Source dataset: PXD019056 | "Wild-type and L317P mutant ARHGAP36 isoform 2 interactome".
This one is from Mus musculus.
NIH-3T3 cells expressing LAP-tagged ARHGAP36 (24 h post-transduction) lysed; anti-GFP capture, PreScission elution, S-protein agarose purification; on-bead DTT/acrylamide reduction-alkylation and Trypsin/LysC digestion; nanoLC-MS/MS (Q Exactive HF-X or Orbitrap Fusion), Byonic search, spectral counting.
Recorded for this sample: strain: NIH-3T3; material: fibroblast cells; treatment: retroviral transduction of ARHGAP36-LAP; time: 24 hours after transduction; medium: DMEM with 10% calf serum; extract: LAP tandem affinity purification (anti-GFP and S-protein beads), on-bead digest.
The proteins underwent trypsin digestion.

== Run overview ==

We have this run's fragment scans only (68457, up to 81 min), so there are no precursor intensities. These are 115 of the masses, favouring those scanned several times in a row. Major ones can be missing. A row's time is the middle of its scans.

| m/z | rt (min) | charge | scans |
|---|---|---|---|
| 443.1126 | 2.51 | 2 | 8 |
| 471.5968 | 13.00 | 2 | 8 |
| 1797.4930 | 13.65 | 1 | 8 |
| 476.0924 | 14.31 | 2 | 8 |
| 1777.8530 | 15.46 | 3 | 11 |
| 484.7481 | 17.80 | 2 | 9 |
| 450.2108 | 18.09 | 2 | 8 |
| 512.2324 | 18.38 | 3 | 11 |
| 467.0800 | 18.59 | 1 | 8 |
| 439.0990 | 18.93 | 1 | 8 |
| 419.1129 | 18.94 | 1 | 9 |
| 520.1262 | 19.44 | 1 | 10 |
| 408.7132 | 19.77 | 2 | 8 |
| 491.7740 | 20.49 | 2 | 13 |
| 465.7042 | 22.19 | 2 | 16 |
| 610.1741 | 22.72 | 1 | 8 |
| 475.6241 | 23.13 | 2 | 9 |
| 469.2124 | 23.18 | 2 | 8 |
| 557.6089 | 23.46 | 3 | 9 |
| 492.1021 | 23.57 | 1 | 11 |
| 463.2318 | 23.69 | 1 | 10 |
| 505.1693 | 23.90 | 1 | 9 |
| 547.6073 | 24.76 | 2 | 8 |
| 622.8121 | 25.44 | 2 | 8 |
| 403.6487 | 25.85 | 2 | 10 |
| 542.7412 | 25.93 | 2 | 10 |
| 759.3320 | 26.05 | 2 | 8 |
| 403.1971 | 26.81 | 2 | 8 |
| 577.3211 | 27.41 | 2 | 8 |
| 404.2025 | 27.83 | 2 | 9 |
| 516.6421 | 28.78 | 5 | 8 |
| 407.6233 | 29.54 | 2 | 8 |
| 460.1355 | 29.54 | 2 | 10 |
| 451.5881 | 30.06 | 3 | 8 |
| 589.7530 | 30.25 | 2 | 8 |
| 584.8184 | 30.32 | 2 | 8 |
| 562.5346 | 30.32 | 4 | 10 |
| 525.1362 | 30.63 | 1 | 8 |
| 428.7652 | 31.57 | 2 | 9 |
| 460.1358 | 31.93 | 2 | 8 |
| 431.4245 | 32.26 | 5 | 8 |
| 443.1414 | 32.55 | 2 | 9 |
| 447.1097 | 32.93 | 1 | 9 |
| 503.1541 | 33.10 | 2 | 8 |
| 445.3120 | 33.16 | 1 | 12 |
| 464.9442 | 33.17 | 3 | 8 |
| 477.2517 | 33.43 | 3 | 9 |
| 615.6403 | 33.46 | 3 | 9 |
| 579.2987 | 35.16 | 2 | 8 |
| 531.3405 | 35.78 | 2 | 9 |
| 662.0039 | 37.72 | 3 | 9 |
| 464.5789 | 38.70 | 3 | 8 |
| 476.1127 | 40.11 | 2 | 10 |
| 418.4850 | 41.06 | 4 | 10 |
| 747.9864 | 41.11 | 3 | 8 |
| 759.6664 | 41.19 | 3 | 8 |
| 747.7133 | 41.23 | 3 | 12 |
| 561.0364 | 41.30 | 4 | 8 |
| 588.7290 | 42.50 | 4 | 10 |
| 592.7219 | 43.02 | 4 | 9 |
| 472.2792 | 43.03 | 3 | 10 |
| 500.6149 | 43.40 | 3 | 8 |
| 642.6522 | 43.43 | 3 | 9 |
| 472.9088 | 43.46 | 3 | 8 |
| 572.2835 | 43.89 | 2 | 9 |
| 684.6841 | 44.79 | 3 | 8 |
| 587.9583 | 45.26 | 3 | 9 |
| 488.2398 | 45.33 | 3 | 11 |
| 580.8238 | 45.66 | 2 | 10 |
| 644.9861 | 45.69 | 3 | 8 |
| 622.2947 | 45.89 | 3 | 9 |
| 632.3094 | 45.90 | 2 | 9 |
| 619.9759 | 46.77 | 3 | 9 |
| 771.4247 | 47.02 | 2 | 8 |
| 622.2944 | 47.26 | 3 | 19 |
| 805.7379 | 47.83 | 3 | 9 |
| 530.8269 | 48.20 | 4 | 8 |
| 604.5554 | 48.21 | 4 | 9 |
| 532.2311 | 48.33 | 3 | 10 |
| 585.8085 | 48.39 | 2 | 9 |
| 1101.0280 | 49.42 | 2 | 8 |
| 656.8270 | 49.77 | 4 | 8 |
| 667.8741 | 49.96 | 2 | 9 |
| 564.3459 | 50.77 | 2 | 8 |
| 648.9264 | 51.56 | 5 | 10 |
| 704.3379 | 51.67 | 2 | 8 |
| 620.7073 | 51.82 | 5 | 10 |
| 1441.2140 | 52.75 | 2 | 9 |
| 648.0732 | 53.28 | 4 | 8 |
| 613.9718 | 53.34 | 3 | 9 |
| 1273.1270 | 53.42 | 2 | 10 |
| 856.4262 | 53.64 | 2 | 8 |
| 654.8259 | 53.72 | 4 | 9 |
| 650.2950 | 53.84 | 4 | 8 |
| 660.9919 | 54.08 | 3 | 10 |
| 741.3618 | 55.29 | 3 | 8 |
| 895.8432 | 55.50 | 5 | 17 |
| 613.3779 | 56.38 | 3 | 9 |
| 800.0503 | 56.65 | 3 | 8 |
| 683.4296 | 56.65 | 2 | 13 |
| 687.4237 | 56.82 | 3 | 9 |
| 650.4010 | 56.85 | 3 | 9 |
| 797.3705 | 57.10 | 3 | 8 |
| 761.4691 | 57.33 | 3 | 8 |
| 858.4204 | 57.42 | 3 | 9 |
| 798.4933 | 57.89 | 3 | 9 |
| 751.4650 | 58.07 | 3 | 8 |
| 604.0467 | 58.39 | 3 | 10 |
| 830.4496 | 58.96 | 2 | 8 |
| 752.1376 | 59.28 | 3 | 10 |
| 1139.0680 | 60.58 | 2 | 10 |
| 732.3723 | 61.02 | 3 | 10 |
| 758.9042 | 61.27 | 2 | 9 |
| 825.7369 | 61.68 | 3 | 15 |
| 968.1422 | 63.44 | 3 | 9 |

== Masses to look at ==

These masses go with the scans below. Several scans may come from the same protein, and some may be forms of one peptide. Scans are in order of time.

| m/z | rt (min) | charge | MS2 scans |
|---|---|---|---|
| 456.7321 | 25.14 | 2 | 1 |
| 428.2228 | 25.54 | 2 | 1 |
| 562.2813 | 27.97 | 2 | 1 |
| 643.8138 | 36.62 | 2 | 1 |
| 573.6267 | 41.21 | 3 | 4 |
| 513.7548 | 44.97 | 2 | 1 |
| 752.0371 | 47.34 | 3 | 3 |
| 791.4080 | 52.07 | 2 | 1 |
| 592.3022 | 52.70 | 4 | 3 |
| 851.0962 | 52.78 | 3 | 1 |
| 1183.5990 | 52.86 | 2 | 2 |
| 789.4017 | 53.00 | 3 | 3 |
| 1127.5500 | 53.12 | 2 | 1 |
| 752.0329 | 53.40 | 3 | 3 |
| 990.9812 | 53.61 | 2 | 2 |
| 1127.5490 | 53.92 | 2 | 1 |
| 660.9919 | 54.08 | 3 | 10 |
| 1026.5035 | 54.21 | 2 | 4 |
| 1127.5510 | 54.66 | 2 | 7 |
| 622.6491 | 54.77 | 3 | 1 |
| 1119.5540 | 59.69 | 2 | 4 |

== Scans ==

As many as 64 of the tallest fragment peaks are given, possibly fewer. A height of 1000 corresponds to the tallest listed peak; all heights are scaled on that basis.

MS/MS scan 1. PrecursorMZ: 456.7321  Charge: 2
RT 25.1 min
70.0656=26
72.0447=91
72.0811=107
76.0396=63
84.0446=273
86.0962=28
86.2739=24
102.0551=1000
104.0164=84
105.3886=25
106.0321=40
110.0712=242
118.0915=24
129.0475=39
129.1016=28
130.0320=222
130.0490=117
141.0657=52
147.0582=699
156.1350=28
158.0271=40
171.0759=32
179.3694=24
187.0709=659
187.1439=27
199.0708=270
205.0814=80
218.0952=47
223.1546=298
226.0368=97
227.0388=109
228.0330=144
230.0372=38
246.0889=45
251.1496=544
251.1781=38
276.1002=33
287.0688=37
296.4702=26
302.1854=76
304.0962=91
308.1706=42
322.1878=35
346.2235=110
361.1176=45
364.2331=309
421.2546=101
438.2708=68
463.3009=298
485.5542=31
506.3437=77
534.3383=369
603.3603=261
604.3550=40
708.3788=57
Interpreted peaks: [(72.08, "imm. V"), (76.04, "y1+"), (84.04, "imm. E-H2O"), (86.10, "imm. L/I"), (102.06, "imm. E"), (110.07, "imm. H"), (187.07, "y2-H2O+"), (205.08, "y2+"), (218.10, "AC[Propionamide]-CO internal"), (223.15, "a2+"), (246.09, "AC[Propionamide] internal"), (251.15, "b2+"), (276.10, "C[Propionamide]E-CO internal"), (304.10, "C[Propionamide]E internal"), (346.22, "b3-H2O+"), (361.12, "y3-H2O+"), (364.23, "b3+"), (463.30, "b4+"), (506.34, "a5+"), (534.34, "b5+"), (708.38, "b6+")]
Rank 1: HIIVAC[Propionamide]EG (confidence 0.99)

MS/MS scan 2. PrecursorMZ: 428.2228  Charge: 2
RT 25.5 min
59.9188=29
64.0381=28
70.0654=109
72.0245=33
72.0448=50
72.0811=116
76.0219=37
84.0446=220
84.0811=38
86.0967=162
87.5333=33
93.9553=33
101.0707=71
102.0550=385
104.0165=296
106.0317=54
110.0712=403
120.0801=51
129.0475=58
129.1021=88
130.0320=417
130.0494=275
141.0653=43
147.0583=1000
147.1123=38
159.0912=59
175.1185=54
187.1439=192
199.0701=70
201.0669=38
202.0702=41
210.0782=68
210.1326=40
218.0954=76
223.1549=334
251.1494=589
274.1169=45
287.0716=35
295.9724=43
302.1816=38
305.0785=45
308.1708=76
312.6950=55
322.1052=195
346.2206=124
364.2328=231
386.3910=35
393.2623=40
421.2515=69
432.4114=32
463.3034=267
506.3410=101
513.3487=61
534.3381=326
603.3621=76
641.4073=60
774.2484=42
Against scan 1, the neutral mass is about 57.02 Da lighter. Recurring here: scan 1's b2+, b3+, b4+ and b5+.
Interpreted peaks: [(72.08, "imm. V"), (84.04, "imm. E-H2O"), (86.10, "imm. L/I"), (102.06, "imm. E"), (110.07, "imm. H"), (130.05, "y1-H2O+"), (223.15, "a2+"), (251.15, "b2+"), (322.11, "y2+"), (346.22, "b3-H2O+"), (364.23, "b3+"), (463.30, "b4+"), (506.34, "a5+"), (534.34, "b5+")]
Rank 1: HIIVAC[Propionamide]E (confidence 0.85)

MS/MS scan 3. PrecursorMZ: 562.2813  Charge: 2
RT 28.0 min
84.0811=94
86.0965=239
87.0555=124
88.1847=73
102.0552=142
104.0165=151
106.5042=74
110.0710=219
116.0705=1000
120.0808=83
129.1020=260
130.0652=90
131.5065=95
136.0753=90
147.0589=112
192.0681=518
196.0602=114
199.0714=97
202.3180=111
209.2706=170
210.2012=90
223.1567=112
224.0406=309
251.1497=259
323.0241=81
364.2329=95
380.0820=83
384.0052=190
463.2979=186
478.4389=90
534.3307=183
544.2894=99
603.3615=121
Against scan 1, the neutral mass is about 211.10 Da heavier. The peaks in common include that scan's b2+, b3+, b4+ and b5+.
Interpreted peaks: [(86.10, "imm. L/I"), (87.06, "imm. N"), (102.06, "imm. E"), (110.07, "imm. H"), (116.07, "y1+"), (223.16, "a2+"), (251.15, "b2+"), (364.23, "b3+"), (463.30, "b4+"), (534.33, "b5+")]
Rank 1: HIIVAC[Propionamide]EGNP (confidence 0.99)

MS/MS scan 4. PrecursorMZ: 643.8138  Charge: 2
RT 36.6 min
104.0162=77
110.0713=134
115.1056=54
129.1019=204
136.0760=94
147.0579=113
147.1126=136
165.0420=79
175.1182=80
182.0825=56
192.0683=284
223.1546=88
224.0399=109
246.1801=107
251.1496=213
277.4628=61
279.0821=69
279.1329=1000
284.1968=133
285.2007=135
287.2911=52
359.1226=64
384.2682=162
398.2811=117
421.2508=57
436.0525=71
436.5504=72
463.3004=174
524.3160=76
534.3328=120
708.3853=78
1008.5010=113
Against scan 3, the neutral mass is about 163.07 Da heavier. Shared peaks include that scan's b2+, b4+ and b5+. Moved by the same mass: that scan's y1+ to 279.13 (y2+ here).
Interpreted peaks: [(110.07, "imm. H"), (136.08, "imm. Y"), (182.08, "y1+"), (223.15, "a2+"), (251.15, "b2+"), (279.13, "y2+"), (284.20, "IVA internal"), (463.30, "b4+"), (534.33, "b5+"), (708.39, "b6+"), (1008.50, "b9+")]
Rank 1: HIIVAC[Propionamide]EGNPY (confidence 0.99)

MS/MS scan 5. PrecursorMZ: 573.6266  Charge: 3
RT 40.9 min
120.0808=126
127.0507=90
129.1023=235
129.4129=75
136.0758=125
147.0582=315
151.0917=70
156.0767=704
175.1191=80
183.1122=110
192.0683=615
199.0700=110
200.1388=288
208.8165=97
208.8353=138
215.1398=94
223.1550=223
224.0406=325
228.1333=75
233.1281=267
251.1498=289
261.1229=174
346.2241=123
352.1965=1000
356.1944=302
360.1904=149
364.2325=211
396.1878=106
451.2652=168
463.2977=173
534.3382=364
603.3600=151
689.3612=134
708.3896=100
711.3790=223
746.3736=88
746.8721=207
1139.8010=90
Compared with scan 4, the neutral mass is about 432.24 Da heavier. Recurring here: that scan's b2+, b4+, b5+ and b6+. Moved by the same mass: that scan's y2+ to 711.38 (y6+ here).
Interpreted peaks: [(136.08, "imm. Y"), (156.08, "y1+"), (223.16, "a2+"), (233.13, "PY-CO internal"), (251.15, "b2+"), (261.12, "PY internal"), (346.22, "b3-H2O+"), (352.20, "y3+"), (356.19, "y6++"), (360.19, "PYV internal"), (364.23, "b3+"), (451.27, "y4+"), (463.30, "b4+"), (534.34, "b5+"), (708.39, "b6+"), (711.38, "y6+")]
Rank 1: HIIVAC[Propionamide]EGNPYVPVH (confidence 0.99)

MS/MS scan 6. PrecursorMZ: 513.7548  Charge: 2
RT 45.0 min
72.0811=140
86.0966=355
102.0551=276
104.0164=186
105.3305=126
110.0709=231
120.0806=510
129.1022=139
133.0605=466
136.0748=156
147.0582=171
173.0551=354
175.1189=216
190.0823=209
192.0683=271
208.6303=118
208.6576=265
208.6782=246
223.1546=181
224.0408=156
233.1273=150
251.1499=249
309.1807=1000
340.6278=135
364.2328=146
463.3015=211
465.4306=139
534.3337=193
Relative to scan 3, the neutral mass is about 97.05 Da lighter. The peaks in common include that scan's b2+, b3+, b4+ and b5+.
Interpreted peaks: [(72.08, "imm. V"), (86.10, "imm. L/I"), (102.06, "imm. E"), (110.07, "imm. H"), (133.06, "y1+"), (173.06, "y2-NH3+"), (190.08, "y2+"), (223.15, "a2+"), (251.15, "b2+"), (364.23, "b3+"), (463.30, "b4+"), (534.33, "b5+")]
Rank 1: HIIVAC[Propionamide]EGN (confidence 0.99)

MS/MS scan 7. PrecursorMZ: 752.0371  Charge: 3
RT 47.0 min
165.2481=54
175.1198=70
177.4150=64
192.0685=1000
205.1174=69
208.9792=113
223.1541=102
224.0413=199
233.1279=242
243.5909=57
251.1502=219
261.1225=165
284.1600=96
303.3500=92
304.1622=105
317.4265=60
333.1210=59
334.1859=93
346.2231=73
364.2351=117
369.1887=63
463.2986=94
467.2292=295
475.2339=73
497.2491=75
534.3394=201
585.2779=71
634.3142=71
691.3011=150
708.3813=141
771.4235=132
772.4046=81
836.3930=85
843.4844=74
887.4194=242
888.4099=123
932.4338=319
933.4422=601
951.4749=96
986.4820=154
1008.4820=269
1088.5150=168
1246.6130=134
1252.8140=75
Compared with scan 5, this peptide measures about 535.23 Da heavier. Recurring here: scan 5's b2+, b3+, b4+, b5+ and b6+. Shifted by that mass: that scan's y1+ to 691.30 (y6+ here), y3+ to 887.42 (y8+ here), y4+ to 986.48 (y9+ here), y6+ to 1246.61 (y11+ here).
Interpreted peaks: [(205.12, "y2+"), (223.15, "a2+"), (251.15, "b2+"), (346.22, "b3-H2O+"), (364.24, "b3+"), (463.30, "b4+"), (497.25, "PVH[Oxidation]F internal"), (534.34, "b5+"), (691.30, "y6+"), (708.38, "b6+"), (887.42, "y8+"), (986.48, "y9+"), (1008.48, "b9+"), (1088.52, "b10-NH3+"), (1246.61, "y11+")]
Rank 1: HIIVAC[Propionamide]EGNPYVPVH[Oxidation]FDASV (confidence 0.70)

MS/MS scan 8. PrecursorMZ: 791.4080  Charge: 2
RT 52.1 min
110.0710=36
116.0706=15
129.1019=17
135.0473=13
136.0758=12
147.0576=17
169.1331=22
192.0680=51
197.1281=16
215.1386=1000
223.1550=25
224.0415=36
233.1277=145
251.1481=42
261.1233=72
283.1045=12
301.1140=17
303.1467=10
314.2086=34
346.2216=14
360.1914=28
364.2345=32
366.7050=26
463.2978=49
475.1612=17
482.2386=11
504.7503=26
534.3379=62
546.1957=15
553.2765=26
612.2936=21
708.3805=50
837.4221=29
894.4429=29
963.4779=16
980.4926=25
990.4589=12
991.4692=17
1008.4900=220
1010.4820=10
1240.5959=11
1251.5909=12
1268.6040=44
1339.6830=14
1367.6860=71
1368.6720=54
Relative to scan 5, this peptide measures about 137.06 Da lighter. The peaks in common include scan 5's b2+, b3+, b4+, b5+ and b6+. Moved by the same mass: that scan's y3+ to 215.14 (y2+ here), y4+ to 314.21 (y3+ here).
Interpreted peaks: [(110.07, "imm. H"), (136.08, "imm. Y"), (197.13, "y2-H2O+"), (215.14, "y2+"), (223.16, "a2+"), (233.13, "PY-CO internal"), (251.15, "b2+"), (261.12, "PY internal"), (283.10, "EGN-H2O internal"), (301.11, "EGN internal"), (314.21, "y3+"), (346.22, "b3-H2O+"), (360.19, "PYV internal"), (364.23, "b3+"), (463.30, "b4+"), (475.16, "C[Propionamide]EGN internal"), (504.75, "b9++"), (534.34, "b5+"), (553.28, "b10++"), (708.38, "b6+"), (837.42, "b7+"), (894.44, "b8+"), (980.49, "a9+"), (991.47, "b9-NH3+"), (1008.49, "b9+"), (1251.59, "b11-NH3+"), (1268.60, "b11+"), (1339.68, "a12+"), (1367.69, "b12+")]
Rank 1: HIIVAC[Propionamide]EGNPYVPV (confidence 0.99)

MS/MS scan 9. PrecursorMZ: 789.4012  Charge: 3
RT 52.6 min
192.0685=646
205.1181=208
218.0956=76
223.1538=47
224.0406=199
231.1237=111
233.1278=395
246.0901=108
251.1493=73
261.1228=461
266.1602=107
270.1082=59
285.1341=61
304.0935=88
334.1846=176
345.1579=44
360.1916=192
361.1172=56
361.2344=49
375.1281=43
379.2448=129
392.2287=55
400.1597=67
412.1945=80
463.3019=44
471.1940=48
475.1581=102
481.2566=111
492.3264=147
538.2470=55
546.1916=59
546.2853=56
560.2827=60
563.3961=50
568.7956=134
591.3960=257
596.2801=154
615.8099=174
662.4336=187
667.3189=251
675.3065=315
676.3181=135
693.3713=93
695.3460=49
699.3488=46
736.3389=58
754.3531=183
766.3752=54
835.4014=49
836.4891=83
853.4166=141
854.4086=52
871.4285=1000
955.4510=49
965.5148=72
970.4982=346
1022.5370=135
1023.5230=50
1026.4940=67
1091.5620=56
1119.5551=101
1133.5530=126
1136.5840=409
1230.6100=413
Interpreted peaks: [(205.12, "y2+"), (218.10, "AC[Propionamide]-CO internal"), (223.15, "HI-CO internal"), (233.13, "PY-CO internal"), (246.09, "AC[Propionamide] internal"), (251.15, "HI internal"), (261.12, "PY internal"), (266.16, "b2+"), (285.13, "HF internal"), (304.09, "C[Propionamide]E internal"), (334.18, "PVH internal"), (345.16, "VAC[Propionamide] internal"), (360.19, "PYV internal"), (361.12, "C[Propionamide]EG internal"), (361.23, "b3-H2O+"), (379.24, "b3+"), (400.16, "HFD internal"), (463.30, "HIIV internal"), (471.19, "HFDA internal"), (475.16, "C[Propionamide]EGN internal"), (481.26, "PVHF internal"), (492.33, "b4+"), (538.25, "y5+"), (560.28, "b10-NH3++"), (568.80, "b10++"), (591.40, "b5+"), (596.28, "PVHFD internal"), (615.81, "y11++"), (662.43, "b6+"), (667.32, "PVHFDA internal"), (675.31, "y6+"), (693.37, "PYVPVH internal"), (836.49, "b7+"), (853.42, "y8-H2O+"), (871.43, "y8+"), (965.51, "b8+"), (970.50, "y9+"), (1022.54, "b9+"), (1119.56, "y20++"), (1133.55, "y10+"), (1136.58, "b10+"), (1230.61, "y11+")]
Rank 1: KHIIVAC[Propionamide]EGNPYVPVHFDASV (confidence 0.99)

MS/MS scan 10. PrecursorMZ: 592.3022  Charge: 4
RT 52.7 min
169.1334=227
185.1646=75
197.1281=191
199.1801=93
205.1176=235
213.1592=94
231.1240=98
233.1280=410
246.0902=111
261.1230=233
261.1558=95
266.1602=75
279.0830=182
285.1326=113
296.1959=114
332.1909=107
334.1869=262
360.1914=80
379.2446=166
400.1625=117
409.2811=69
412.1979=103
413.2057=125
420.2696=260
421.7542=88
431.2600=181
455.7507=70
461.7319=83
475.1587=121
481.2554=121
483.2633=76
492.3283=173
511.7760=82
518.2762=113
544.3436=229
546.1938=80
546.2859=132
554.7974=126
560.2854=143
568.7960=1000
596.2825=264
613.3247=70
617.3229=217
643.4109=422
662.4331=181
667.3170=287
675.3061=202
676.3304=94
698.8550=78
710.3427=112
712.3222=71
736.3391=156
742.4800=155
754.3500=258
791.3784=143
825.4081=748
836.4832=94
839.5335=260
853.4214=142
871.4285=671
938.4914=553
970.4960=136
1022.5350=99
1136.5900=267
The same neutral mass as scan 9, in a different charge state and at about the same time. The peaks in common include scan 9's b7+, b9+, b10+, b10++, y2+, y6+, y8+ and y9+.
Interpreted peaks: [(205.12, "y2+"), (266.16, "b2+"), (296.20, "VPV internal"), (334.19, "PVH internal"), (360.19, "PYV internal"), (379.24, "b3+"), (400.16, "HFD internal"), (475.16, "C[Propionamide]EGN internal"), (481.26, "PVHF internal"), (483.26, "b8++"), (492.33, "b4+"), (511.78, "b9++"), (560.29, "b10-NH3++"), (568.80, "b10++"), (596.28, "PVHFD internal"), (617.32, "b11++"), (662.43, "b6+"), (667.32, "PVHFDA internal"), (675.31, "y6+"), (698.86, "b12++"), (836.48, "b7+"), (853.42, "y8-H2O+"), (871.43, "y8+"), (970.50, "y9+"), (1022.54, "b9+"), (1136.59, "b10+")]
Rank 1: KHIIVAC[Propionamide]EGNPYVPVHFDASV (confidence 0.99)

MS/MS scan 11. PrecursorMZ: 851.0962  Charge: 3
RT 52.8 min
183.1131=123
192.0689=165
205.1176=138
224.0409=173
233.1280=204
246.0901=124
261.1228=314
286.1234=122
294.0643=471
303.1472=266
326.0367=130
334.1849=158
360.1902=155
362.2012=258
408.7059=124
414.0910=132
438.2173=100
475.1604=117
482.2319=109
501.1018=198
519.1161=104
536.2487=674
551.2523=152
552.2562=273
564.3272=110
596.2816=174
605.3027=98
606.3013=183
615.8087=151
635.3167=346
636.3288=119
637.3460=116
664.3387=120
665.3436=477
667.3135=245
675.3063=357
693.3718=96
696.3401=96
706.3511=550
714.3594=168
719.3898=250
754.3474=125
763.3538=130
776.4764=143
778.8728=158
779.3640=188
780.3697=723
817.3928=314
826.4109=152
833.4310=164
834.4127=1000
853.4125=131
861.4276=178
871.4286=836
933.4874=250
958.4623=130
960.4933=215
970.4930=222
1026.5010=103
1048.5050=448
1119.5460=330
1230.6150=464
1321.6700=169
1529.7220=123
Relative to scan 9, the neutral mass is about 185.08 Da heavier. Recurring here: that scan's y2+, y6+, y8+, y9+, y11+, y11++ and y20++. Shifted by that mass: that scan's b3+ to 564.33 (b5+ here), b5+ to 776.48 (b7+ here), b10+ to 1321.67 (b12+ here).
Interpreted peaks: [(205.12, "y2+"), (334.18, "PVH internal"), (360.19, "PYV internal"), (475.16, "C[Propionamide]EGN internal"), (564.33, "b5+"), (596.28, "PVHFD internal"), (615.81, "y11++"), (667.31, "PVHFDA internal"), (675.31, "y6+"), (693.37, "PYVPVH internal"), (776.48, "b7+"), (853.41, "y8-H2O+"), (871.43, "y8+"), (970.49, "y9+"), (1119.55, "y20++"), (1230.62, "y11+"), (1321.67, "b12+")]
Rank 1: ANKHIIVAC[Propionamide]EGNPYVPVHFDASV (confidence 0.90)

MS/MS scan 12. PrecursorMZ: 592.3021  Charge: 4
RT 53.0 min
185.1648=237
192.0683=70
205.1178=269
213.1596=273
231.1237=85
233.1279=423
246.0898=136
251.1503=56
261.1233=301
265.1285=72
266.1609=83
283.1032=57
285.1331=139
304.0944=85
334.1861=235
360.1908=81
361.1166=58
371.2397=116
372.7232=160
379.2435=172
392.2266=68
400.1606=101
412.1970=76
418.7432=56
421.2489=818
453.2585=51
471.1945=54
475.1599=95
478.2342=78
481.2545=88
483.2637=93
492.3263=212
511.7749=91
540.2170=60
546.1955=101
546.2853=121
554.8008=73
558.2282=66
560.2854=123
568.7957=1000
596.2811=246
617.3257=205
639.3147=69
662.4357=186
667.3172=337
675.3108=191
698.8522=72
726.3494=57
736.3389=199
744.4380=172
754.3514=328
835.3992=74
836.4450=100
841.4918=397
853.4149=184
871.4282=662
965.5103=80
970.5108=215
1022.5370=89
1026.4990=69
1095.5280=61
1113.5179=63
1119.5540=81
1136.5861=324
Same precursor as scan 10 and at about the same time. The peaks in common include that scan's b9++, b10+, b10++, b11++, b12++, y2+, y6+ and y8+.
Interpreted peaks: [(205.12, "y2+"), (266.16, "b2+"), (334.19, "PVH internal"), (360.19, "PYV internal"), (361.12, "C[Propionamide]EG internal"), (379.24, "b3+"), (400.16, "HFD internal"), (418.74, "b7++"), (471.19, "HFDA internal"), (475.16, "C[Propionamide]EGN internal"), (481.25, "PVHF internal"), (483.26, "b8++"), (492.33, "b4+"), (511.77, "b9++"), (560.29, "b10-NH3++"), (568.80, "b10++"), (596.28, "PVHFD internal"), (617.33, "b11++"), (662.44, "b6+"), (667.32, "PVHFDA internal"), (675.31, "y6+"), (698.85, "b12++"), (853.41, "y8-H2O+"), (871.43, "y8+"), (965.51, "b8+"), (1022.54, "b9+"), (1119.55, "y20++"), (1136.59, "b10+")]
Rank 1: KHIIVAC[Propionamide]EGNPYVPVHFDASV (confidence 0.99)

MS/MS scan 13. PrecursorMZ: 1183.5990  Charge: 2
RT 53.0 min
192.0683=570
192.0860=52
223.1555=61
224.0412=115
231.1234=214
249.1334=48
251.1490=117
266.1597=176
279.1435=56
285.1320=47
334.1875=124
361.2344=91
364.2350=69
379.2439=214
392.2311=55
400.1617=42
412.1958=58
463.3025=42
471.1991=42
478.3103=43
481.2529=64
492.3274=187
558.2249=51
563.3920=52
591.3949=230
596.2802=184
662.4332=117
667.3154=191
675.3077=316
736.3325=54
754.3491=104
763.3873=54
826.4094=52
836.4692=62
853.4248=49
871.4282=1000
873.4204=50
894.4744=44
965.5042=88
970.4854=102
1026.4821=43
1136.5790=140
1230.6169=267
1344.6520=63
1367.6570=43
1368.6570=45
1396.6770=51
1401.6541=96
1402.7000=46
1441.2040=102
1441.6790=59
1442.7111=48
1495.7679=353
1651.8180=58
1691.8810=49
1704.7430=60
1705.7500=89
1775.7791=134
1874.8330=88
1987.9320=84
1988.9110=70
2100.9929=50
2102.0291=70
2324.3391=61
Same neutral mass as scan 9, at another charge and at about the same time. The peaks in common include that scan's b5+, b6+, b8+, b10+, y6+, y8+, y9+ and y11+.
Interpreted peaks: [(223.16, "HI-CO internal"), (249.13, "b2-NH3+"), (251.15, "HI internal"), (266.16, "b2+"), (285.13, "HF internal"), (334.19, "PVH internal"), (361.23, "b3-H2O+"), (364.24, "HII internal"), (379.24, "b3+"), (400.16, "HFD internal"), (463.30, "HIIV internal"), (471.20, "HFDA internal"), (481.25, "PVHF internal"), (492.33, "b4+"), (591.39, "b5+"), (596.28, "PVHFD internal"), (662.43, "b6+"), (667.32, "PVHFDA internal"), (675.31, "y6+"), (836.47, "b7+"), (853.42, "y8-H2O+"), (871.43, "y8+"), (965.50, "b8+"), (970.49, "y9+"), (1136.58, "b10+"), (1230.62, "y11+"), (1344.65, "y12+"), (1396.68, "b12+"), (1401.65, "y13+"), (1495.77, "b13+"), (1691.88, "b15+"), (1704.74, "y15+"), (1705.75, "y15+ isotope"), (1775.78, "y16+"), (1987.93, "y18+")]
Rank 1: KHIIVAC[Propionamide]EGNPYVPVHFDASV (confidence 0.99)

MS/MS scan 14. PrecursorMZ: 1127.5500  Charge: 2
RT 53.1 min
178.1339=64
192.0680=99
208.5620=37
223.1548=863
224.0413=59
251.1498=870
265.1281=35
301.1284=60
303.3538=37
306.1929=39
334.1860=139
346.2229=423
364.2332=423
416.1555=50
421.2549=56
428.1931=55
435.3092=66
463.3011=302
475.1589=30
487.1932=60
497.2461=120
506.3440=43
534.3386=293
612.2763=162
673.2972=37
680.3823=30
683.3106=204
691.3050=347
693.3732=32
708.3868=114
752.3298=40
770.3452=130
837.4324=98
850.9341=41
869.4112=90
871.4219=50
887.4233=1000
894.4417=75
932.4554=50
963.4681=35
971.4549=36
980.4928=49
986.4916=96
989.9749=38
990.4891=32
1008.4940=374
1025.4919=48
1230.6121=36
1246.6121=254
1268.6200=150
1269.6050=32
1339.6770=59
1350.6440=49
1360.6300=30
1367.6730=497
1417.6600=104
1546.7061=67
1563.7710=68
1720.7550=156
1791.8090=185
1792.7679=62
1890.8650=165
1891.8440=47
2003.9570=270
Compared with scan 5, the neutral mass is about 535.23 Da heavier. Shared peaks include that scan's b2+, b3+, b4+, b5+ and b6+. Moved by the same mass: that scan's y1+ to 691.31 (y6+ here), y3+ to 887.42 (y8+ here), y4+ to 986.49 (y9+ here), y6+ to 1246.61 (y11+ here).
Interpreted peaks: [(223.15, "a2+"), (251.15, "b2+"), (301.13, "H[Oxidation]F internal"), (346.22, "b3-H2O+"), (364.23, "b3+"), (416.16, "H[Oxidation]FD internal"), (435.31, "a4+"), (463.30, "b4+"), (475.16, "C[Propionamide]EGN internal"), (487.19, "H[Oxidation]FDA internal"), (497.25, "PVH[Oxidation]F internal"), (506.34, "a5+"), (534.34, "b5+"), (612.28, "PVH[Oxidation]FD internal"), (673.30, "y6-H2O+"), (683.31, "PVH[Oxidation]FDA internal"), (691.31, "y6+"), (708.39, "b6+"), (837.43, "b7+"), (869.41, "y8-H2O+"), (887.42, "y8+"), (894.44, "b8+"), (932.46, "b16++"), (980.49, "a9+"), (986.49, "y9+"), (989.97, "b17++"), (990.49, "b9-H2O+"), (1008.49, "b9+"), (1025.49, "b18++"), (1246.61, "y11+"), (1268.62, "b11+"), (1339.68, "a12+"), (1350.64, "b12-NH3+"), (1360.63, "y12+"), (1367.67, "b12+"), (1417.66, "y13+"), (1546.71, "y14+"), (1563.77, "b14+"), (1720.76, "y15+"), (1791.81, "y16+"), (1890.87, "y17+"), (2003.96, "y18+")]
Rank 1: HIIVAC[Propionamide]EGNPYVPVH[Oxidation]FDASV (confidence 0.55)

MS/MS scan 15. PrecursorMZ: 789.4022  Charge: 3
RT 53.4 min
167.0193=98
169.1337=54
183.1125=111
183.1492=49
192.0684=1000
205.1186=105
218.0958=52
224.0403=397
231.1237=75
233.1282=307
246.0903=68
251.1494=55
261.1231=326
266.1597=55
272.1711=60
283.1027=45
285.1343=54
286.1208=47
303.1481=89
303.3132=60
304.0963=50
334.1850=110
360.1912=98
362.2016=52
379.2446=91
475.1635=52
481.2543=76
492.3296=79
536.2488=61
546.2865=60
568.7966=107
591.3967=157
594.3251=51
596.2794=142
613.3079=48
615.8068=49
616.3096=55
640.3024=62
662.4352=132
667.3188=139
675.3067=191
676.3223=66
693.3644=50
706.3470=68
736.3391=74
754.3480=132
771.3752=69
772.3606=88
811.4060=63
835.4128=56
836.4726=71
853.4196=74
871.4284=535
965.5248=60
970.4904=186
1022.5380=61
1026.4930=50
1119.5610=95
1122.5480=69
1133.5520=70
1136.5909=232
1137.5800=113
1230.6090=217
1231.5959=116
The same neutral mass as scan 13, at another charge and at about the same time. Shared peaks include scan 13's b6+, b7+, b8+, b10+, y6+, y8+, y9+ and y11+.
Interpreted peaks: [(205.12, "y2+"), (266.16, "b2+"), (334.19, "PVH internal"), (360.19, "PYV internal"), (379.24, "b3+"), (481.25, "PVHF internal"), (492.33, "b4+"), (568.80, "b10++"), (591.40, "b5+"), (596.28, "PVHFD internal"), (615.81, "y11++"), (616.31, "y11++ isotope"), (662.44, "b6+"), (667.32, "PVHFDA internal"), (675.31, "y6+"), (836.47, "b7+"), (853.42, "y8-H2O+"), (871.43, "y8+"), (965.52, "b8+"), (970.49, "y9+"), (1022.54, "b9+"), (1119.56, "y20++"), (1133.55, "y10+"), (1136.59, "b10+"), (1230.61, "y11+")]
Rank 1: KHIIVAC[Propionamide]EGNPYVPVHFDASV (confidence 0.99)

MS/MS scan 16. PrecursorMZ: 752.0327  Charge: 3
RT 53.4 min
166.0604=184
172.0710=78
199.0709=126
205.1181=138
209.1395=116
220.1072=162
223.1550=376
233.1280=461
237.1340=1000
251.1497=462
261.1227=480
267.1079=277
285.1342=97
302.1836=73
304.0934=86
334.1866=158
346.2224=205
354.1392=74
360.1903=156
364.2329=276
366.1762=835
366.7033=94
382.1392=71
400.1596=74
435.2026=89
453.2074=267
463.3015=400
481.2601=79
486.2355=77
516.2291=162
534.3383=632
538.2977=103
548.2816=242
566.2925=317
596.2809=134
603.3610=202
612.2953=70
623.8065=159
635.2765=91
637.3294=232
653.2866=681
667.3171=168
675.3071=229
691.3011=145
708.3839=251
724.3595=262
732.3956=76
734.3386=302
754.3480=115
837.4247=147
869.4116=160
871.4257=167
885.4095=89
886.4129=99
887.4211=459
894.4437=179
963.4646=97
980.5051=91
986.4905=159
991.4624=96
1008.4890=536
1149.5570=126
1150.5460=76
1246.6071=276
Interpreted peaks: [(205.12, "y2+"), (223.16, "a2+"), (251.15, "b2+"), (346.22, "b3-H2O+"), (360.19, "PYV internal"), (364.23, "b3+"), (400.16, "HFD internal"), (463.30, "b4+"), (534.34, "b5+"), (623.81, "y11++"), (675.31, "y6+"), (708.38, "b6+"), (837.42, "b7+"), (869.41, "y8-H2O+"), (887.42, "y8+"), (894.44, "b8+"), (986.49, "y9+"), (991.46, "b9-NH3+"), (1008.49, "b9+"), (1149.56, "y10+"), (1246.61, "y11+")]
Rank 1: HIIVAC[Propionamide]EGNPYVP[Oxidation]VHFDASV (confidence 0.40) / HIIVAC[Propionamide]EGNPYVPVH[Oxidation]FDASV (confidence 0.35)
The fragments leave the site open.

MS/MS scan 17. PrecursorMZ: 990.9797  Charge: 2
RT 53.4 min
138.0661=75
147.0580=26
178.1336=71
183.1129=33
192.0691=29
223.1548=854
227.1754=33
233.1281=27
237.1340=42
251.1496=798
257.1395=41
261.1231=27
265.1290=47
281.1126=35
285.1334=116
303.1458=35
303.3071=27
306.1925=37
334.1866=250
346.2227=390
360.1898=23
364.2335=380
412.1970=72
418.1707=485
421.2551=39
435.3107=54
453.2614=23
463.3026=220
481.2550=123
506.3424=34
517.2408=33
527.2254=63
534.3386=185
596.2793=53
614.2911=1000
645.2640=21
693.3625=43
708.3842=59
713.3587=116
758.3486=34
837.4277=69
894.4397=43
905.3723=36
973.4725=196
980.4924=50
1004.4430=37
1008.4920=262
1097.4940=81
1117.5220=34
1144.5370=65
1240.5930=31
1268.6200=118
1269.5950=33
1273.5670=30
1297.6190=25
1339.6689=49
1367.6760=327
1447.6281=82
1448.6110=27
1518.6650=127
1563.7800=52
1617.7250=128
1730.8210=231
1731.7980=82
Against scan 5, the neutral mass is about 262.09 Da heavier. Recurring here: scan 5's b2+, b3+, b4+, b5+ and b6+. Moved by the same mass: that scan's y1+ to 418.17 (y3+ here), y3+ to 614.29 (y5+ here), y4+ to 713.36 (y6+ here), y6+ to 973.47 (y8+ here).
Interpreted peaks: [(223.15, "a2+"), (227.18, "II internal"), (233.13, "PY-CO internal"), (237.13, "VH internal"), (251.15, "b2+"), (257.14, "HF-CO internal"), (261.12, "PY internal"), (281.11, "y2+"), (285.13, "HF internal"), (334.19, "PVH internal"), (346.22, "b3-H2O+"), (360.19, "PYV internal"), (364.23, "b3+"), (418.17, "y3+"), (463.30, "b4+"), (481.26, "PVHF internal"), (506.34, "a5+"), (517.24, "y4+"), (534.34, "b5+"), (596.28, "y5-H2O+"), (614.29, "y5+"), (708.38, "b6+"), (713.36, "y6+"), (837.43, "b7+"), (894.44, "b8+"), (973.47, "y8+"), (980.49, "a9+"), (1008.49, "b9+"), (1144.54, "y10+"), (1367.68, "b12+"), (1447.63, "y12+"), (1518.67, "y13+"), (1617.73, "y14+"), (1730.82, "y15+")]
Rank 1: HIIVAC[Propionamide]EGNPYVPVHFD (confidence 0.99)

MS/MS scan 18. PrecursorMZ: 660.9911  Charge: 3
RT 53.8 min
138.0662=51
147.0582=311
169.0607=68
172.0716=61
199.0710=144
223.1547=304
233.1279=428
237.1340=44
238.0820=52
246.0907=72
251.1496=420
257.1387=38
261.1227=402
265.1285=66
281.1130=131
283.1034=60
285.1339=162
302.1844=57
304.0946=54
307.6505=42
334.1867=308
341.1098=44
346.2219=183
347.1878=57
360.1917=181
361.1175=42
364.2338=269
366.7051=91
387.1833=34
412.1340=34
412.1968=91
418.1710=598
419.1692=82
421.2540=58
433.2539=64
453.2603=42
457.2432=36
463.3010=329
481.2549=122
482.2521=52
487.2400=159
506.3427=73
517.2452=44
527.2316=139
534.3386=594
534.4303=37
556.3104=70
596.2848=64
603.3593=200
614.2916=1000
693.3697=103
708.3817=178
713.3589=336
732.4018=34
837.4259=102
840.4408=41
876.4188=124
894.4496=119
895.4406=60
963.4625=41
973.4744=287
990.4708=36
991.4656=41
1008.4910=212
The same neutral mass as scan 17, in a different charge state and at about the same time. Recurring here: that scan's b7+, b8+, b9+, y2+, y3+, y5+, y6+ and y8+.
Interpreted peaks: [(172.07, "GN internal"), (223.15, "a2+"), (233.13, "PY-CO internal"), (237.13, "VH internal"), (246.09, "AC[Propionamide] internal"), (251.15, "b2+"), (257.14, "HF-CO internal"), (261.12, "PY internal"), (281.11, "y2+"), (285.13, "HF internal"), (304.09, "C[Propionamide]E internal"), (307.65, "y5++"), (334.19, "PVH internal"), (346.22, "b3-H2O+"), (360.19, "PYV internal"), (361.12, "C[Propionamide]EG internal"), (364.23, "b3+"), (418.17, "y3+"), (433.25, "VPVH internal"), (457.24, "PYVP internal"), (463.30, "b4+"), (481.25, "PVHF internal"), (487.24, "y8++"), (506.34, "a5+"), (534.34, "b5+"), (556.31, "PYVPV internal"), (596.28, "y5-H2O+"), (614.29, "y5+"), (693.37, "PYVPVH internal"), (708.38, "b6+"), (713.36, "y6+"), (837.43, "b7+"), (876.42, "y7+"), (894.45, "b8+"), (973.47, "y8+"), (990.47, "b9-H2O+"), (991.47, "b9-NH3+"), (1008.49, "b9+")]
Rank 1: HIIVAC[Propionamide]EGNPYVPVHFD (confidence 0.99)

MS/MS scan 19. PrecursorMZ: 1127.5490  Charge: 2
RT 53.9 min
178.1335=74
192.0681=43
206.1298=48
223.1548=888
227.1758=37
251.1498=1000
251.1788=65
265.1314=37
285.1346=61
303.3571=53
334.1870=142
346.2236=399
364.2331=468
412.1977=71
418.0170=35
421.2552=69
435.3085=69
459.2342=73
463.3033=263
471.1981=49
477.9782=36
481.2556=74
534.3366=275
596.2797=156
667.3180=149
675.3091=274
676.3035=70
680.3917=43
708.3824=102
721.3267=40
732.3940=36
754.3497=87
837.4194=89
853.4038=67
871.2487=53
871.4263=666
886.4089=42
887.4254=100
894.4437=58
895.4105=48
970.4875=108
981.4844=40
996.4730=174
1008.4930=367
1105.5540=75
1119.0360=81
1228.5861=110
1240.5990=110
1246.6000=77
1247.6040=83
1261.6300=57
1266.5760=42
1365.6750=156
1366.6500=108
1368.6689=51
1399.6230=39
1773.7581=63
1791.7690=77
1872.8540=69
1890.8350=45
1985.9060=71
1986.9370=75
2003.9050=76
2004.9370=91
Against scan 10, the neutral mass is about 112.10 Da lighter. Shared peaks include that scan's y6+, y8+ and y9+.
Interpreted peaks: [(223.15, "a2+"), (227.18, "II internal"), (251.15, "b2+"), (285.13, "HF internal"), (334.19, "PVH internal"), (346.22, "b3-H2O+"), (364.23, "b3+"), (435.31, "a4+"), (463.30, "b4+"), (471.20, "HFDA internal"), (481.26, "PVHF internal"), (534.34, "b5+"), (596.28, "PVHFD internal"), (667.32, "PVHFDA internal"), (675.31, "y6+"), (680.39, "a6+"), (708.38, "b6+"), (837.42, "b7+"), (853.40, "y8-H2O+"), (871.43, "y8+"), (894.44, "b8+"), (970.49, "y9+"), (1008.49, "b9+"), (1119.04, "precursor-NH3++"), (1228.59, "y11-H2O+"), (1246.60, "y11+"), (1247.60, "y11+ isotope"), (1266.58, "b11-H2O+"), (1365.68, "b12-H2O+"), (1366.65, "b12-NH3+"), (1773.76, "y16-H2O+"), (1791.77, "y16+"), (1872.85, "y17-H2O+"), (1890.84, "y17+"), (1985.91, "y18-H2O+"), (1986.94, "y18-NH3+"), (2003.91, "y18+")]
Rank 1: HIIVAC[Propionamide]EGNP[Oxidation]YVPVHFDASV (confidence 0.70)

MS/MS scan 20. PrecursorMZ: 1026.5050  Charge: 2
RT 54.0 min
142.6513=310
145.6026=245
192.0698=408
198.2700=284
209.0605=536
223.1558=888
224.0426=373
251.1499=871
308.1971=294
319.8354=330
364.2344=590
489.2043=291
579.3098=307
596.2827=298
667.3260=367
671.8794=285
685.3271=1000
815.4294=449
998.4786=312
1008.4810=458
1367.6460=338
Against scan 18, the neutral mass is about 71.04 Da heavier. The peaks in common include scan 18's b2+, b3+ and b9+. Shifted by that mass: scan 18's y3+ to 489.20 (y4+ here), y5+ to 685.33 (y6+ here).
Interpreted peaks: [(223.16, "a2+"), (251.15, "b2+"), (364.23, "b3+"), (489.20, "y4+"), (596.28, "PVHFD internal"), (667.33, "y6-H2O+"), (685.33, "y6+"), (1008.48, "b9+")]
Rank 1: HIIVAC[Propionamide]EGNPYVPVHFDA (confidence 0.90)

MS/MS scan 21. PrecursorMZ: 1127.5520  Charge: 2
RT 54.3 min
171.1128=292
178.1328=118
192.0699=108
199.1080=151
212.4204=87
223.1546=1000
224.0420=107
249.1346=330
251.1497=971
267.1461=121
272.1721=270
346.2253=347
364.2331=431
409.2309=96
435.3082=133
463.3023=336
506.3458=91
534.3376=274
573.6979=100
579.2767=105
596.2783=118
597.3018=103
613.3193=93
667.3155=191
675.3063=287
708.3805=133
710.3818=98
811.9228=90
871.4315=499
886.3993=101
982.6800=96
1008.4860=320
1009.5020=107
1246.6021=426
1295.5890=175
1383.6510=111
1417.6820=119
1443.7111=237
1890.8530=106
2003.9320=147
Interpreted peaks: [(171.11, "VA internal"), (223.15, "a2+"), (251.15, "b2+"), (346.23, "b3-H2O+"), (364.23, "b3+"), (435.31, "a4+"), (463.30, "b4+"), (506.35, "a5+"), (534.34, "b5+"), (596.28, "PVHFD internal"), (667.32, "PVHFDA internal"), (675.31, "y6+"), (708.38, "b6+"), (871.43, "y8+"), (1008.49, "b9+"), (1246.60, "y11+"), (1383.65, "b12+"), (1417.68, "y13+"), (1890.85, "y17+"), (2003.93, "y18+")]
Rank 1: HIIVAC[Propionamide]EGNP[Oxidation]YVPVHFDASV (confidence 0.40)

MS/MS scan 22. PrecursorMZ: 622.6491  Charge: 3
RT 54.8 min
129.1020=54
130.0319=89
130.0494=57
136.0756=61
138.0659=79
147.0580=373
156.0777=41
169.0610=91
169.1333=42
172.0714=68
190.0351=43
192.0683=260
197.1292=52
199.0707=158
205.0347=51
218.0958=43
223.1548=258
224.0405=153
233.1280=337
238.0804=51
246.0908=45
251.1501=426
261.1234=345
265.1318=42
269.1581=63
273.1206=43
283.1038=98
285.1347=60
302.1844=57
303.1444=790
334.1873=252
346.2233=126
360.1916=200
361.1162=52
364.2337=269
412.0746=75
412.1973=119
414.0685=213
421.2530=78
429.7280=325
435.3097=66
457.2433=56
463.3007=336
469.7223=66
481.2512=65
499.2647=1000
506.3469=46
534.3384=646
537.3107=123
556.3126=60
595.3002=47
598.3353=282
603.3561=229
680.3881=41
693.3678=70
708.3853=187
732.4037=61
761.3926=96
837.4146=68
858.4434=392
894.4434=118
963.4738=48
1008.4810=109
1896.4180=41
Against scan 17, this peptide measures about 115.02 Da lighter. The peaks in common include that scan's b2+, b3+, b4+, b5+, b6+, b7+, b8+ and b9+. Shifted by that mass: that scan's y3+ to 303.14 (y2+ here), y5+ to 499.26 (y4+ here), y6+ to 598.34 (y5+ here), y8+ to 858.44 (y7+ here).
Interpreted peaks: [(136.08, "imm. Y"), (169.13, "VP-CO internal"), (172.07, "GN internal"), (197.13, "VP internal"), (218.10, "AC[Propionamide]-CO internal"), (223.15, "a2+"), (233.13, "PY-CO internal"), (246.09, "AC[Propionamide] internal"), (251.15, "b2+"), (261.12, "PY internal"), (285.13, "y2-H2O+"), (303.14, "y2+"), (334.19, "PVH internal"), (346.22, "b3-H2O+"), (360.19, "PYV internal"), (361.12, "C[Propionamide]EG internal"), (364.23, "b3+"), (429.73, "y7++"), (435.31, "a4+"), (457.24, "PYVP internal"), (463.30, "b4+"), (481.25, "y4-H2O+"), (499.26, "y4+"), (506.35, "a5+"), (534.34, "b5+"), (556.31, "PYVPV internal"), (598.34, "y5+"), (680.39, "a6+"), (693.37, "PYVPVH internal"), (708.39, "b6+"), (761.39, "y6+"), (837.41, "b7+"), (858.44, "y7+"), (894.44, "b8+"), (1008.48, "b9+")]
Rank 1: HIIVAC[Propionamide]EGNPYVPVHF (confidence 0.99)

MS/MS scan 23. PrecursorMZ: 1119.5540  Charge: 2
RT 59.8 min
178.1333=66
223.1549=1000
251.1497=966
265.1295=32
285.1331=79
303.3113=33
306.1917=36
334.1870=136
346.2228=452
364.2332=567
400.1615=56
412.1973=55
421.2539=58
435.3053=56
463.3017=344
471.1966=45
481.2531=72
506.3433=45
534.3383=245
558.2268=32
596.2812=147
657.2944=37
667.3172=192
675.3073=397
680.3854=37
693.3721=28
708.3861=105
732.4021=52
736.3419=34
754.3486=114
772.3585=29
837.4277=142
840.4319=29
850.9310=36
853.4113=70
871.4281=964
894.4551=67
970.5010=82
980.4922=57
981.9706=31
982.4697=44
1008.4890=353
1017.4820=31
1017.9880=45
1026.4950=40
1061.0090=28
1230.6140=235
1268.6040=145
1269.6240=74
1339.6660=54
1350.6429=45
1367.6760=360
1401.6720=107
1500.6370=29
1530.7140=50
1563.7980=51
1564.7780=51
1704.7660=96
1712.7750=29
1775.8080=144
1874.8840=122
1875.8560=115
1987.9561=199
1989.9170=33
Relative to scan 12, this peptide measures about 128.09 Da lighter. Recurring here: scan 12's y6+ and y8+. Moved by the same mass: scan 12's b3+ to 251.15 (b2+ here), b4+ to 364.23 (b3+ here), b6+ to 534.34 (b5+ here), b8+ to 837.43 (b7+ here), b9+ to 894.46 (b8+ here).
Interpreted peaks: [(223.15, "a2+"), (251.15, "b2+"), (285.13, "HF internal"), (334.19, "PVH internal"), (346.22, "b3-H2O+"), (364.23, "b3+"), (400.16, "HFD internal"), (435.31, "a4+"), (463.30, "b4+"), (471.20, "HFDA internal"), (481.25, "PVHF internal"), (506.34, "a5+"), (534.34, "b5+"), (596.28, "PVHFD internal"), (657.29, "y6-H2O+"), (667.32, "PVHFDA internal"), (675.31, "y6+"), (680.39, "a6+"), (693.37, "PYVPVH internal"), (708.39, "b6+"), (837.43, "b7+"), (850.93, "b15++"), (853.41, "y8-H2O+"), (871.43, "y8+"), (894.46, "b8+"), (970.50, "y9+"), (980.49, "a9+"), (981.97, "b17++"), (982.47, "b17++ isotope"), (1008.49, "b9+"), (1061.01, "b19++"), (1230.61, "y11+"), (1268.60, "b11+"), (1350.64, "b12-NH3+"), (1367.68, "b12+"), (1401.67, "y13+"), (1530.71, "y14+"), (1563.80, "b14+"), (1704.77, "y15+"), (1775.81, "y16+"), (1874.88, "y17+"), (1987.96, "y18+")]
Rank 1: HIIVAC[Propionamide]EGNPYVPVHFDASV (confidence 0.99)

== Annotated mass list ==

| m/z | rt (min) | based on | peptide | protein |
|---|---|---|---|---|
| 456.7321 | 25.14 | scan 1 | HIIVAC[Propionamide]EG | RNASE1 of Bos taurus, a contaminant |
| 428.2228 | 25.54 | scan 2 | HIIVAC[Propionamide]E | RNASE1 of Bos taurus, a contaminant |
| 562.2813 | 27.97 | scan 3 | HIIVAC[Propionamide]EGNP | RNASE1 of Bos taurus, a contaminant |
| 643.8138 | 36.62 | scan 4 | HIIVAC[Propionamide]EGNPY | RNASE1 of Bos taurus, a contaminant |
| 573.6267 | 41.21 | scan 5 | HIIVAC[Propionamide]EGNPYVPVH | RNASE1 of Bos taurus, a contaminant |
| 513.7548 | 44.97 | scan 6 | HIIVAC[Propionamide]EGN | RNASE1 of Bos taurus, a contaminant |
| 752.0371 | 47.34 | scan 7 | HIIVAC[Propionamide]EGNPYVPVH[Oxidation]FDASV (uncertain) | RNASE1 of Bos taurus, a contaminant, if the peptide is right |
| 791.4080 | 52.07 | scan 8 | HIIVAC[Propionamide]EGNPYVPV | RNASE1 of Bos taurus, a contaminant |
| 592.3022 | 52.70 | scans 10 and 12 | KHIIVAC[Propionamide]EGNPYVPVHFDASV | RNASE1 of Bos taurus, a contaminant |
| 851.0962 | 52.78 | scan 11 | ANKHIIVAC[Propionamide]EGNPYVPVHFDASV | RNASE1 of Bos taurus, a contaminant |
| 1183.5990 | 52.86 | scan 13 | KHIIVAC[Propionamide]EGNPYVPVHFDASV | RNASE1 of Bos taurus, a contaminant |
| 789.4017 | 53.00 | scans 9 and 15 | KHIIVAC[Propionamide]EGNPYVPVHFDASV | RNASE1 of Bos taurus, a contaminant |
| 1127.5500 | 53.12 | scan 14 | HIIVAC[Propionamide]EGNPYVPVH[Oxidation]FDASV (uncertain) | RNASE1 of Bos taurus, a contaminant, if the peptide is right |
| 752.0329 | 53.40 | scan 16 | HIIVAC[Propionamide]EGNPYVP[Oxidation]VHFDASV (only a guess) | RNASE1 of Bos taurus, a contaminant, if the peptide is right |
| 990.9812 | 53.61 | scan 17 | HIIVAC[Propionamide]EGNPYVPVHFD | RNASE1 of Bos taurus, a contaminant |
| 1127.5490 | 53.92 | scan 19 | HIIVAC[Propionamide]EGNP[Oxidation]YVPVHFDASV (uncertain) | RNASE1 of Bos taurus, a contaminant, if the peptide is right |
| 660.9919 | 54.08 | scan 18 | HIIVAC[Propionamide]EGNPYVPVHFD | RNASE1 of Bos taurus, a contaminant |
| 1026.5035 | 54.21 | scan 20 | HIIVAC[Propionamide]EGNPYVPVHFDA | RNASE1 of Bos taurus, a contaminant |
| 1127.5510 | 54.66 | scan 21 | HIIVAC[Propionamide]EGNP[Oxidation]YVPVHFDASV (only a guess) | RNASE1 of Bos taurus, a contaminant, if the peptide is right |
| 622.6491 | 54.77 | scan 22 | HIIVAC[Propionamide]EGNPYVPVHF | RNASE1 of Bos taurus, a contaminant |
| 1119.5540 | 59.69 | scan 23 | HIIVAC[Propionamide]EGNPYVPVHFDASV | RNASE1 of Bos taurus, a contaminant |

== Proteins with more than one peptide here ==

- Scans 1, 2, 3, 4, 5, 6, 8, 9, 10, 11, 12, 13, 15, 17, 18, 20, 22 and 23: 13 peptides of Ribonuclease pancreatic (RNASE1, P61823, Bos taurus), a common contaminant. These scans cover residues 128-150 of its 150 residues. Scans 7, 14, 16, 19 and 21 may belong here too.